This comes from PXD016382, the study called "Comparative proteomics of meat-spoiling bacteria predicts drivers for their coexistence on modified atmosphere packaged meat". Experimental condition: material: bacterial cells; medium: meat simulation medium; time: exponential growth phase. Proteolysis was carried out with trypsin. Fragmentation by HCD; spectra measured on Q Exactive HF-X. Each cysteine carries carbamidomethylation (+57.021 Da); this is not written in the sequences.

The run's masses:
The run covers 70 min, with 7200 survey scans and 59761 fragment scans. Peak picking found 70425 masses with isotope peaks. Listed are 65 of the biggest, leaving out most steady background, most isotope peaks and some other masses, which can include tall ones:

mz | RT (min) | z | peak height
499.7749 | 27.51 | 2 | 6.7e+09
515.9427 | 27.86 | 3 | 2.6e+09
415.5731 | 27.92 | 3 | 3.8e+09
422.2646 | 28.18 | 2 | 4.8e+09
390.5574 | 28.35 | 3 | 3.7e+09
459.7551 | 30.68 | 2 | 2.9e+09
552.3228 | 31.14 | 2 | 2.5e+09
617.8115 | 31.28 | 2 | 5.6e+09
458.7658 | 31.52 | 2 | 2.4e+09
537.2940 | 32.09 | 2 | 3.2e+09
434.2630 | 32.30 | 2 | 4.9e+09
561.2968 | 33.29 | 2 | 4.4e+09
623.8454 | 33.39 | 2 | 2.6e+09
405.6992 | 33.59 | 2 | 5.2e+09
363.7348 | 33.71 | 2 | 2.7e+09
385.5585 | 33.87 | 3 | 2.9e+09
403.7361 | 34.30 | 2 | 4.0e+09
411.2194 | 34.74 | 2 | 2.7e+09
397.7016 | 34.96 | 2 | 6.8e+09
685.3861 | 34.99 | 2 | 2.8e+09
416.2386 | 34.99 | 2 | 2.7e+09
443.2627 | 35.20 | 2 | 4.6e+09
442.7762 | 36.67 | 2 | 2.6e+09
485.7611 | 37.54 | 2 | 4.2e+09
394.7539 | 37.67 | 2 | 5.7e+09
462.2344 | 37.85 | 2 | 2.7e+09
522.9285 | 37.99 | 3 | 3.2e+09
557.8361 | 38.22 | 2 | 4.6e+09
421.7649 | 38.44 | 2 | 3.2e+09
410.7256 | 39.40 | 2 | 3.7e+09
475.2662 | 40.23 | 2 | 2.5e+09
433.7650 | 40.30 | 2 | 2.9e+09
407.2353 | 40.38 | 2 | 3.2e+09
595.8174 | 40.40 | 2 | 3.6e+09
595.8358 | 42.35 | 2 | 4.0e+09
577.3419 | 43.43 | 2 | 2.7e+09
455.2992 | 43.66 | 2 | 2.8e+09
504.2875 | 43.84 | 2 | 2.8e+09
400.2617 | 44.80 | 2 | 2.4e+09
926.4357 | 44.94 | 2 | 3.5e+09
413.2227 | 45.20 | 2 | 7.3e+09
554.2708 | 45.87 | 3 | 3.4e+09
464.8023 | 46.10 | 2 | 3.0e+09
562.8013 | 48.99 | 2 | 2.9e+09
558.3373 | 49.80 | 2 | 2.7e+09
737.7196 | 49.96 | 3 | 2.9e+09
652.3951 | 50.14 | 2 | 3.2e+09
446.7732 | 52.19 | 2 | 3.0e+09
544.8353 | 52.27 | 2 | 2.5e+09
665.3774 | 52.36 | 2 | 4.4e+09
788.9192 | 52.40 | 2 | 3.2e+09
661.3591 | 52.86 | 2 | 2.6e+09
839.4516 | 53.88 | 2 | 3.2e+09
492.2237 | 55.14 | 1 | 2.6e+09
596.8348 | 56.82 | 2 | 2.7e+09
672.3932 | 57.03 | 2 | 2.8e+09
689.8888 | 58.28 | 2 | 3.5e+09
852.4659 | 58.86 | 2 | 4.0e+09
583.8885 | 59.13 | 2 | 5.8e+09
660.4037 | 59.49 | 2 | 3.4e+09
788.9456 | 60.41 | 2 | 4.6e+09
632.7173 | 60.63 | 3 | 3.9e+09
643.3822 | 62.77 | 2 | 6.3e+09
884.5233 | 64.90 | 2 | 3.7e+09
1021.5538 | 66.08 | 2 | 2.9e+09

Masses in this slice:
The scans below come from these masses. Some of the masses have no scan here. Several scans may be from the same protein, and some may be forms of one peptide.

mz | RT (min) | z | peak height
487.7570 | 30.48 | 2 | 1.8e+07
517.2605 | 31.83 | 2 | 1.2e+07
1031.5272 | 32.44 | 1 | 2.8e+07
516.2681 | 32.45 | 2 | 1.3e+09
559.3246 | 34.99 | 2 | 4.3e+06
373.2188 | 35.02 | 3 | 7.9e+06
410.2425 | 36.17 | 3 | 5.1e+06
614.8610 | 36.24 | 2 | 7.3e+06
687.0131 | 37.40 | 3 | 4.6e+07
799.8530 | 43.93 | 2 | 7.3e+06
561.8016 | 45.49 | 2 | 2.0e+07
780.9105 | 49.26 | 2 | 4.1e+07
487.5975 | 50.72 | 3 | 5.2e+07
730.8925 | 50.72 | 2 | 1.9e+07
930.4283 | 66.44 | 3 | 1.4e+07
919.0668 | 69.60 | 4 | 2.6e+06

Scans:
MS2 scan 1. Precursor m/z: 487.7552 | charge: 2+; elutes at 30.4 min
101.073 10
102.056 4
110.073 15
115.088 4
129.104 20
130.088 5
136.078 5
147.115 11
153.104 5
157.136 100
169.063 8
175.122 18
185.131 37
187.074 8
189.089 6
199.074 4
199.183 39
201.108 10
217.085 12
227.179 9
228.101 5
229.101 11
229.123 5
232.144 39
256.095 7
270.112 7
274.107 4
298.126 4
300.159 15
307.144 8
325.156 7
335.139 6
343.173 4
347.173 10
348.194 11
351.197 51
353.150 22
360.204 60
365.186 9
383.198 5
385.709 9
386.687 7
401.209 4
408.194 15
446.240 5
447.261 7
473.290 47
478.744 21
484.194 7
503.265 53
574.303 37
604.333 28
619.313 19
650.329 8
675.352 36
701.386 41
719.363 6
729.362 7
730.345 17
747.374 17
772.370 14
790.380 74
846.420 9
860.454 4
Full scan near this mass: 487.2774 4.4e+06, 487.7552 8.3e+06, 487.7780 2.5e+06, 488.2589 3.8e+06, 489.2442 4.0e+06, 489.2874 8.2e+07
Assigned peaks: 175.122 y1+ +R, 232.144 y2+ +G, 347.173 y3+ +D, 446.240 y4+ +V, 503.265 y5+ +G, 574.303 y6+ +A, 675.352 y7+ +T, 790.380 y8+ +D, 185.131 b2+ +AL, 300.159 b3+ +D, 401.209 b4+ +T, 772.370 y8-H2O+, 386.687 y8-H2O++, 383.198 b4-H2O+, 157.136 a2+, 189.089 int(DT-CO), 199.074 int(DT-H2O), 217.085 int(DT), 229.123 int(LD)
Top hit: ALDTAGVDGR (confident)
Protein: Small ribosomal subunit protein uS12 (rpsL, A0A1D2LJ93)

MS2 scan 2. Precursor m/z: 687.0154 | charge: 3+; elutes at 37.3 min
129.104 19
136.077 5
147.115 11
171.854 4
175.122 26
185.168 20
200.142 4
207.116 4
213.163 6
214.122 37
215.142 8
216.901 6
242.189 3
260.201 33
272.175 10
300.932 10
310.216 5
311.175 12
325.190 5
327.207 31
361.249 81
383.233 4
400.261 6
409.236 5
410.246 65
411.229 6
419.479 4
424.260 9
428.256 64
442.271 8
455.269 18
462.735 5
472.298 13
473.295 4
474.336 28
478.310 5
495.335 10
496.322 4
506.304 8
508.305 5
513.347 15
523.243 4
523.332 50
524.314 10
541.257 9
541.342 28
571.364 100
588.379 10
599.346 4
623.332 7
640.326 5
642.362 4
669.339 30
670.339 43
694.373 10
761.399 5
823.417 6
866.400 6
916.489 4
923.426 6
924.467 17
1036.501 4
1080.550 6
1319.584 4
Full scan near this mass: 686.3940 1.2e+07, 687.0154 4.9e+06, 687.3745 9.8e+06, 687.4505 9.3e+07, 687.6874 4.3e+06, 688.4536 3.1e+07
Assigned peaks: 175.122 y1+ +R, 272.175 y2+ +P, 409.236 y3+ +H, 508.305 y4+ +V, 623.332 y5+ +D, 694.373 y6+ +A, 823.417 y7+ +E, 924.467 y8+ +T, 462.735 y8++, 1080.550 y10+ +GV, 866.400 b8+, 1036.501 b10+ +LG, 207.116 a2+, 136.077 Imm-Y
Top hit: AYKEDTSALGVTEADVHPR (probable)
Protein: Cysteine--tRNA ligase (cysS, A0A1D2LV38)

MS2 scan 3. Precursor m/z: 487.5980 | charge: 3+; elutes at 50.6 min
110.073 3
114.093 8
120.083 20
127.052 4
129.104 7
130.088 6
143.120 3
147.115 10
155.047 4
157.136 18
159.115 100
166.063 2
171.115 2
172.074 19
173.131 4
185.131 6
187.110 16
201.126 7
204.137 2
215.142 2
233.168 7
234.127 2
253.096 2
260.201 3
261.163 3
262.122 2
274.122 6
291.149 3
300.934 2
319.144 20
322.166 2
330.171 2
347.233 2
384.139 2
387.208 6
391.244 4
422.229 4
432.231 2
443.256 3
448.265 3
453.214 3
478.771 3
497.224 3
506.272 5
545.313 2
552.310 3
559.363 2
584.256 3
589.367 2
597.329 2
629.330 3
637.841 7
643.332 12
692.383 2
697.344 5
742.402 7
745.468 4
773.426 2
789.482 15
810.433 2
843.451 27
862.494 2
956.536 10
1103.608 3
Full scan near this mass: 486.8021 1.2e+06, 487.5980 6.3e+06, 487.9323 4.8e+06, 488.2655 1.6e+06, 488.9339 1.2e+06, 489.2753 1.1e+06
Assigned peaks: 147.115 y1+ +K, 260.201 y2+ +L, 391.244 y3+ +M, 506.272 y4+ +D, 643.332 y5+ +H, 322.166 y5++, 742.402 y6+ +V, 843.451 y7+ +T, 422.229 y7++, 956.536 y8+ +I, 478.771 y8++, 1103.608 y9+ +F, 552.310 y9++, 637.841 y11++ +GN, 187.110 b2+ +SV, 129.104 y1-H2O+, 130.088 y1-NH3+, 629.330 y11-NH3++, 159.115 a2+, 172.074 int(GN), 173.131 int(TV-CO), 201.126 int(TV), 215.142 int(IT), 233.168 int(FI-CO), 234.127 int(NF-CO), 253.096 int(HD), 261.163 int(FI), 262.122 int(NF), 319.144 int(GNF), 384.139 int(HDM), 432.231 int(GNFI), 453.214 int(TVHD), 497.224 int(HDML), 110.073 Imm-H, 120.083 Imm-F
Top hit: SVGNFITVHDMLK (confident)
Protein: Cysteine--tRNA ligase (cysS, A0A1D2LV38)

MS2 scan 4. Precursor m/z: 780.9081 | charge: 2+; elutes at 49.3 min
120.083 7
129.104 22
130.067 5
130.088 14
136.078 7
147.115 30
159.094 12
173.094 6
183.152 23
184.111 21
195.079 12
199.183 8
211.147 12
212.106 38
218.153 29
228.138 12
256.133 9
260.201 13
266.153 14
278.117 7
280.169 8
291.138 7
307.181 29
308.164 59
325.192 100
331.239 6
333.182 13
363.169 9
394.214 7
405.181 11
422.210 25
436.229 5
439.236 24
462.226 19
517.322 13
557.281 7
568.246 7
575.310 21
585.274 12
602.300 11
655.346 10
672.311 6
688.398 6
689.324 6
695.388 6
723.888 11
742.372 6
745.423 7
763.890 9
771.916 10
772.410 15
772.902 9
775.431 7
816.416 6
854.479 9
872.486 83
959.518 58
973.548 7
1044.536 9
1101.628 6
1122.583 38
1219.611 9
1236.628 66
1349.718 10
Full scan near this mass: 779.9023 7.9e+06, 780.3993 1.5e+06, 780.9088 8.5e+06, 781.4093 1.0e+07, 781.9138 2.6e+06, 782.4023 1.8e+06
Assigned peaks: 147.115 y1+ +K, 218.153 y2+ +A, 333.182 y3+ +D, 462.226 y4+ +E, 575.310 y5+ +L, 688.398 y6+ +L, 775.431 y7+ +S, 872.486 y8+ +P, 959.518 y9+ +S, 1122.583 y10+ +Y, 1236.628 y11+ +N, 1349.718 y12+ +I, 723.888 y13++ +P, 212.106 b2+ +NP, 325.192 b3+ +I, 439.236 b4+ +N, 602.300 b5+ +Y, 129.104 y1-H2O+, 130.088 y1-NH3+, 854.479 y8-H2O+, 1219.611 y11-NH3+, 195.079 b2-NH3+, 307.181 b3-H2O+, 308.164 b3-NH3+, 422.210 b4-NH3+, 585.274 b5-NH3+, 672.311 b6-NH3+, 184.111 a2+, 183.152 int(PI-CO), 211.147 int(PI), 228.138 int(IN), 278.117 int(NY), 136.078 Imm-Y
Top hit: NPINYSPSLLEDAK (confident)
Protein: Cysteine--tRNA ligase (cysS, A0A1D2LV38)

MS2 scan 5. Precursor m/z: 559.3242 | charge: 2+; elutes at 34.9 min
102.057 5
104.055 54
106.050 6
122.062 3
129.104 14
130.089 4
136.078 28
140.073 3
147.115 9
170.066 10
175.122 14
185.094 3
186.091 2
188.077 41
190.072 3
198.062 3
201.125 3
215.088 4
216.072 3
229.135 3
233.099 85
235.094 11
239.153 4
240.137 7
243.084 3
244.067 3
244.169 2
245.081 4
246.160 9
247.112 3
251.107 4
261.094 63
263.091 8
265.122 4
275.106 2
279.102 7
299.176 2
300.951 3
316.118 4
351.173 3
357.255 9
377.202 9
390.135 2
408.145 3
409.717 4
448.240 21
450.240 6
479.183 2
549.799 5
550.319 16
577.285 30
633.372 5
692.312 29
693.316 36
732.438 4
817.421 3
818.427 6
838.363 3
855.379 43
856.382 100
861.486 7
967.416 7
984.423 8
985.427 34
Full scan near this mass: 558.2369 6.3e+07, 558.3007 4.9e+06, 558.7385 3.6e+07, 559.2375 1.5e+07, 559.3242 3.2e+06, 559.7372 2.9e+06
Assigned peaks: 147.115 y1+ +K, 357.255 y3+ +PI, 633.372 y5+ +FE, 732.438 y6+ +V, 861.486 y7+ +E, 129.104 y1-H2O+, 130.089 y1-NH3+, 239.153 b2-H2O+, 240.137 b2-NH3+, 550.319 parent-H2O++, 102.057 Imm-E
Top hit: QKEVFEPIK (probable)
Protein: Cysteine--tRNA ligase (cysS, A0A1D2LV38)
Likely also present: MEYDEAMAR/2 at m/z 558.24, with 175.122 y1+, 246.160 y2+, 261.094 b2+, 377.202 y3+, 448.240 y4+, 577.285 y5+, 692.312 y6+, 855.379 y7+, 984.423 y8+

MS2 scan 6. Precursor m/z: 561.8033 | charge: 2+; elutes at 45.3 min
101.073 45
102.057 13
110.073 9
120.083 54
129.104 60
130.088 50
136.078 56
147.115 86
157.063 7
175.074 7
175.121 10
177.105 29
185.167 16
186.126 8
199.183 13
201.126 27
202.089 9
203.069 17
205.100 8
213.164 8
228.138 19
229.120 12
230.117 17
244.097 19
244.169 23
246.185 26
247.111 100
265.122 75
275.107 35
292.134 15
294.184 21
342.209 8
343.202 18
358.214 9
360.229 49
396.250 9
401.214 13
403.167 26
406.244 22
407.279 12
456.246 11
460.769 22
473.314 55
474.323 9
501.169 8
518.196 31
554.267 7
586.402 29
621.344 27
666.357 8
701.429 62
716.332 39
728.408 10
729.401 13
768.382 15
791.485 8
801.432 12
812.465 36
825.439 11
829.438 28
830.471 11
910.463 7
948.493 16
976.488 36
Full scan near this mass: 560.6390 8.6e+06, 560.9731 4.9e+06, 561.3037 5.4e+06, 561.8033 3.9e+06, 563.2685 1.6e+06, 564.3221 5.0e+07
Assigned peaks: 147.115 y1+ +K, 294.184 y2+ +F, 791.485 y6+, 396.250 y6++, 460.769 y7++ +E, 203.069 b2+ +SD, 716.332 b6+, 976.488 b8+ +LF, 129.104 y1-H2O+, 130.088 y1-NH3+, 175.074 a2+, 948.493 a8+, 102.057 Imm-E, 120.083 Imm-F
Top hit: SDEIRDLFK (confident)
Protein: Cysteine--tRNA ligase (cysS, A0A1D2LV38)

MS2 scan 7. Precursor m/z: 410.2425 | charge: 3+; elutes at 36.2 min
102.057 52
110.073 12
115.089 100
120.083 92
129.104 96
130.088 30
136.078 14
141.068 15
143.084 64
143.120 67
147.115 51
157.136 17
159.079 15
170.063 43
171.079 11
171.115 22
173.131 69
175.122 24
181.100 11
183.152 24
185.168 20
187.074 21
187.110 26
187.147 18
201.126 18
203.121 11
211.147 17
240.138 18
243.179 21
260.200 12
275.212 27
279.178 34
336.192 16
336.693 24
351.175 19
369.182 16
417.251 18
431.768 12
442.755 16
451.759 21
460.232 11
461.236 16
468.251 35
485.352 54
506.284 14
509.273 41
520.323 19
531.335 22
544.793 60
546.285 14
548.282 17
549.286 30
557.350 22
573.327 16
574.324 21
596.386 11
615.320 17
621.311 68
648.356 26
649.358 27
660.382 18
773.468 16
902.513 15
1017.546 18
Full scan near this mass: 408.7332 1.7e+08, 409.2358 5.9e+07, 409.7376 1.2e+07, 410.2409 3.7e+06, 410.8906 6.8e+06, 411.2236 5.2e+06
Assigned peaks: 147.115 y1+ +K, 275.212 y2+ +K, 485.352 y4+ +PI, 243.179 y4++, 240.138 b2+ +[Gln->pyro-Glu]-QK, 369.182 b3+ +E, 468.251 b4+ +V, 615.320 b5+ +F, 129.104 y1-H2O+, 130.088 y1-NH3+, 596.386 y5-H2O+, 351.175 b3-H2O+, 102.057 Imm-E, 120.083 Imm-F
Top hit: [Gln->pyro-Glu]-QKEVFEPIKK (confident)
Protein: Cysteine--tRNA ligase (cysS, A0A1D2LV38)

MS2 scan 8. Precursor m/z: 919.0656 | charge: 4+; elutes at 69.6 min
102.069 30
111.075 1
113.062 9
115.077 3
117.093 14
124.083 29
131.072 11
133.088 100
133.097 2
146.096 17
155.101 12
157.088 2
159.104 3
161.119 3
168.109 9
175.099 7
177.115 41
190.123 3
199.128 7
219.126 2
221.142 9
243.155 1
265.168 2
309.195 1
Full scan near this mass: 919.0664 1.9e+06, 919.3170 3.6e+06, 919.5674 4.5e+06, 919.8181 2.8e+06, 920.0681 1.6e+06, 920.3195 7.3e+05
Assigned peaks: none
Top hit: not identified

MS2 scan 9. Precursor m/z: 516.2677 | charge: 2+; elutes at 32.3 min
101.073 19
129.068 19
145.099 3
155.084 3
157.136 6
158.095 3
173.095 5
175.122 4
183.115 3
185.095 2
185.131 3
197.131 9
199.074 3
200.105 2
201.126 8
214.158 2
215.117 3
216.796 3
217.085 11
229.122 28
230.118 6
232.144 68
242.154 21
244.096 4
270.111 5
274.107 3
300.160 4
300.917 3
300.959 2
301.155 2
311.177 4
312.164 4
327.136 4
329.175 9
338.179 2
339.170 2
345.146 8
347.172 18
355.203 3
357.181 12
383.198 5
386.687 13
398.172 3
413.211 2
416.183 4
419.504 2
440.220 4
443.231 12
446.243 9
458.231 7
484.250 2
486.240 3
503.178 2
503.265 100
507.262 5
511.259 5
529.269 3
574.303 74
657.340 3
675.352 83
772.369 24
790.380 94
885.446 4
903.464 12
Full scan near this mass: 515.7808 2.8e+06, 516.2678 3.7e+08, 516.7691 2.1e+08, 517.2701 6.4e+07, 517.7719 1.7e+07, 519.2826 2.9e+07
Relative to scan 1, the neutral mass is about 57.02 Da heavier. The peaks in common include that scan's y1+, y2+, y3+, y4+, y5+, y6+, y7+ and y8+. Moved by the same mass: that scan's b2+ to 242.154 (b3+ here), b3+ to 357.181 (b4+ here), b4+ to 458.231 (b5+ here).
Assigned peaks: 175.122 y1+ +R, 232.144 y2+ +G, 347.172 y3+ +D, 446.243 y4+ +V, 503.265 y5+ +G, 574.303 y6+ +A, 675.352 y7+ +T, 338.179 y7++, 790.380 y8+ +D, 903.464 y9+ +L, 129.068 b2+ +GA, 242.154 b3+ +L, 357.181 b4+ +D, 458.231 b5+ +T, 529.269 b6+ +A, 158.095 y1-NH3+, 215.117 y2-NH3+, 486.240 y5-NH3+, 657.340 y7-H2O+, 329.175 y7-H2O++, 772.369 y8-H2O+, 386.687 y8-H2O++, 443.231 y9-H2O++, 339.170 b4-H2O+, 440.220 b5-H2O+, 511.259 b6-H2O+, 101.073 a2+, 214.158 a3+, 507.262 parent-H2O++, 145.099 int(TA-CO), 155.084 int(TA-H2O), 157.136 int(AL-CO), 173.095 int(TA), 185.131 int(AL), 199.074 int(DT-H2O), 201.126 int(LD-CO), 217.085 int(DT), 229.122 int(LD), 230.118 int(TAG), 300.160 int(ALD), 345.146 int(DTAG)
Top hit: GALDTAGVDGR (confident)
Protein: Small ribosomal subunit protein uS12 (rpsL, A0A1D2LJ93)

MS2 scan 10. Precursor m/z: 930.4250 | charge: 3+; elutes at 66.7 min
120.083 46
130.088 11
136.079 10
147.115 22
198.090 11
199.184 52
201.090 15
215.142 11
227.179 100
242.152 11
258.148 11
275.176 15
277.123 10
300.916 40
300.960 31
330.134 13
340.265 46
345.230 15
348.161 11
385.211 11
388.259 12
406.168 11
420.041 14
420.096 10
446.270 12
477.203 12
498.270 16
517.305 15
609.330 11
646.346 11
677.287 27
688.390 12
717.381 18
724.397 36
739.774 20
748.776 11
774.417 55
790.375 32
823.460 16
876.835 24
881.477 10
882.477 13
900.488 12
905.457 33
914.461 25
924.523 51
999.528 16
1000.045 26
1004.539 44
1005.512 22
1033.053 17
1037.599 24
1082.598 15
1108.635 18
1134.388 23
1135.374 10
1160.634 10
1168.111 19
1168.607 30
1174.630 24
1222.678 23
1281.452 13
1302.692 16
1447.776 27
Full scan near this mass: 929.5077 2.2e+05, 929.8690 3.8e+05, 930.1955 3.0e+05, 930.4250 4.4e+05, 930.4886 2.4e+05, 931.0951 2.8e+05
Assigned peaks: 147.115 y1+ +K, 446.270 y4+ +DLA, 609.330 y5+ +Y, 823.460 y7+ +TL, 924.523 y8+ +T, 1037.599 y9+ +I, 1108.635 y10+ +A, 1222.678 y11+ +N, 1134.388 b9+, 1281.452 b10+ +F, 748.776 b12++ +NT, 876.835 b15++ +ANA, 130.088 y1-NH3+, 739.774 b12-H2O++, 120.083 Imm-F, 136.079 Imm-Y
Top hit: DFEHEMDDDFNTANAITTLYDLAK (probable)
Protein: Cysteine--tRNA ligase (cysS, A0A1D2LV38)

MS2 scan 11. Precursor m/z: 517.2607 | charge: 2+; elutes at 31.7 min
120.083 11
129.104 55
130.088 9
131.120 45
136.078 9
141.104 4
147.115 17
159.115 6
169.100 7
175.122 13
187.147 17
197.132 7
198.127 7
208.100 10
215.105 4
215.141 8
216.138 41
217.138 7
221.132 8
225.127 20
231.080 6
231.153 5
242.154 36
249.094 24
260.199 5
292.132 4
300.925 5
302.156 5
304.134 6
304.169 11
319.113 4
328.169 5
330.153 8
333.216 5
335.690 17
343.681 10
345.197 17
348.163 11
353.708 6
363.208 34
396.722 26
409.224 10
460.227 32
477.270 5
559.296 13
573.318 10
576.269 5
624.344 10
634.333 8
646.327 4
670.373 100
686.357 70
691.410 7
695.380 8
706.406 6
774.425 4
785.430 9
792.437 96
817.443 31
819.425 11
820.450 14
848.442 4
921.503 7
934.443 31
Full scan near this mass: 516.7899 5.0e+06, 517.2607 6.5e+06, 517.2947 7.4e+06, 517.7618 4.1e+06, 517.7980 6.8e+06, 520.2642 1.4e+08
Assigned peaks: 175.122 y1+ +R, 686.357 y6+, 343.681 y6++, 785.430 y7+ +V, 249.094 b2+ +M[Oxidation]T, 348.163 b3+ +V, 231.080 b2-H2O+, 330.153 b3-H2O+
Top hit: M[Oxidation]TVPEVADR (probable)
Protein: Cysteine--tRNA ligase (cysS, A0A1D2LV38)
Likely also present: LTETLTTQK/2 at m/z 517.80, with 147.115 y1+, 215.141 b2+, 477.270 y4+, 691.410 y6+, 820.450 y7+, 921.503 y8+

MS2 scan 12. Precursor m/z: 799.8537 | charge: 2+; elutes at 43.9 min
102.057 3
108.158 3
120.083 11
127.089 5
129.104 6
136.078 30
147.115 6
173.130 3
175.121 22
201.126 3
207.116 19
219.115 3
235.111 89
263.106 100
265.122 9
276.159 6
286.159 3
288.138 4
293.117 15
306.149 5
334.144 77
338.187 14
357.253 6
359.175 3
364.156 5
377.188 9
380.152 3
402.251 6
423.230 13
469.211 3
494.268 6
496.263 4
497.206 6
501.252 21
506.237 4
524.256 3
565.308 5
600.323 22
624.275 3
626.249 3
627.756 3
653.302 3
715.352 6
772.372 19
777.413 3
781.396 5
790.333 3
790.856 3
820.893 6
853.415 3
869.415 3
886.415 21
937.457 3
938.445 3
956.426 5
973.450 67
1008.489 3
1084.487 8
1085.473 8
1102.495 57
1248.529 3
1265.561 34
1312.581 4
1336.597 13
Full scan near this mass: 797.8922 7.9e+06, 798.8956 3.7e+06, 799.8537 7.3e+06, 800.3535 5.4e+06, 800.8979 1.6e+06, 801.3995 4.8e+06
Assigned peaks: 175.121 y1+ +R, 338.187 y2+ +Y, 501.252 y3+ +Y, 600.323 y4+ +V, 715.352 y5+ +D, 772.372 y6+ +G, 886.415 y7+ +N, 973.450 y8+ +S, 1102.495 y9+ +E, 1265.561 y10+ +Y, 1336.597 y11+ +A, 263.106 b2+ +DF, 334.144 b3+ +A, 497.206 b4+ +Y, 626.249 b5+ +E, 956.426 y8-NH3+, 1084.487 y9-H2O+, 1085.473 y9-NH3+, 1248.529 y10-NH3+, 624.275 y10-H2O++, 235.111 a2+, 306.149 a3+, 469.211 a4+, 219.115 int(FA), 265.122 int(YE-CO), 293.117 int(YE), 364.156 int(AYE), 380.152 int(YES), 102.057 Imm-E, 120.083 Imm-F, 136.078 Imm-Y
Top hit: DFAYESNGDVYYR (confident)
Protein: Cysteine--tRNA ligase (cysS, A0A1D2LV38)

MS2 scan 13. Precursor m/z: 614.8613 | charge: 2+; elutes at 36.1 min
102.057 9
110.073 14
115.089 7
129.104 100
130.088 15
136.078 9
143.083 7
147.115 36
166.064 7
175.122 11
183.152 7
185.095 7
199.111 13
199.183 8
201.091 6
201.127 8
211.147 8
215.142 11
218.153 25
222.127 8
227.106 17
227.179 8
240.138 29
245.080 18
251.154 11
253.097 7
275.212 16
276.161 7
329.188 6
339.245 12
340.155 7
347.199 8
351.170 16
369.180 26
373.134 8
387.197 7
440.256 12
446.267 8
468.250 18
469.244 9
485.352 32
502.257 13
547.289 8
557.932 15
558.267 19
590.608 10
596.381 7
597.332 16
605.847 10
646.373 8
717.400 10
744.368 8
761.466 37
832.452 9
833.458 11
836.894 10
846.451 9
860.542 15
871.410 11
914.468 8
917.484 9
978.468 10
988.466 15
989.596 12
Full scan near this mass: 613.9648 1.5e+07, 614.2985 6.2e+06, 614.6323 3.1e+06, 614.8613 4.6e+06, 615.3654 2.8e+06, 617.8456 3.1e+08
The same neutral mass as scan 7, at another charge and at about the same time. Shared peaks include scan 7's b2+, b3+, b4+, y1+, y2+ and y4+.
Assigned peaks: 147.115 y1+ +K, 275.212 y2+ +K, 485.352 y4+ +PI, 761.466 y6+ +FE, 860.542 y7+ +V, 240.138 b2+ +[Gln->pyro-Glu]-QK, 369.180 b3+ +E, 468.250 b4+ +V, 744.368 b6+ +FE, 129.104 y1-H2O+, 130.088 y1-NH3+, 596.381 y5-H2O+, 222.127 b2-H2O+, 351.170 b3-H2O+, 469.244 b8-NH3++, 440.256 a4+, 339.245 int(PIK), 102.057 Imm-E
Top hit: [Gln->pyro-Glu]-QKEVFEPIKK (confident)
Protein: Cysteine--tRNA ligase (cysS, A0A1D2LV38)

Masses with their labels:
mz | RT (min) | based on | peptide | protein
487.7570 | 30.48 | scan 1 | ALDTAGVDGR | rpsL
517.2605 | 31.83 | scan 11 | M[Oxidation]TVPEVADR | cysS
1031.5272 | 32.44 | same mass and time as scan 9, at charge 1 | GALDTAGVDGR | rpsL
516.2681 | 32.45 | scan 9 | GALDTAGVDGR | rpsL
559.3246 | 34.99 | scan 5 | QKEVFEPIK | cysS
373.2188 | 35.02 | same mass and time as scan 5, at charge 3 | QKEVFEPIK | cysS
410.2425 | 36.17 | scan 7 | [Gln->pyro-Glu]-QKEVFEPIKK | cysS
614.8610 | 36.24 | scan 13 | [Gln->pyro-Glu]-QKEVFEPIKK | cysS
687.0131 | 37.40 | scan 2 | AYKEDTSALGVTEADVHPR | cysS
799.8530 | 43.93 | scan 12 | DFAYESNGDVYYR | cysS
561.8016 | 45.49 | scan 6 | SDEIRDLFK | cysS
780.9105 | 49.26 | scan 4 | NPINYSPSLLEDAK | cysS
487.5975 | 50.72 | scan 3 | SVGNFITVHDMLK | cysS
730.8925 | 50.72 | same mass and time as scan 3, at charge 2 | SVGNFITVHDMLK | cysS
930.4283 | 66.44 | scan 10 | DFEHEMDDDFNTANAITTLYDLAK | cysS
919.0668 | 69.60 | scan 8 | unknown | -

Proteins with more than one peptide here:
- Scans 1 and 9: 2 peptides of Small ribosomal subunit protein uS12 (rpsL, A0A1D2LJ93). These scans cover residues 113-123 of its 137 residues.
- Scans 2, 3, 4, 5, 6, 7, 10, 11, 12 and 13: 9 peptides of Cysteine--tRNA ligase (cysS, A0A1D2LV38). These scans cover residues 12-21, 84-92, 96-114, 133-145, 270-282, 300-313, 354-377 and 446-454 of its 472 residues.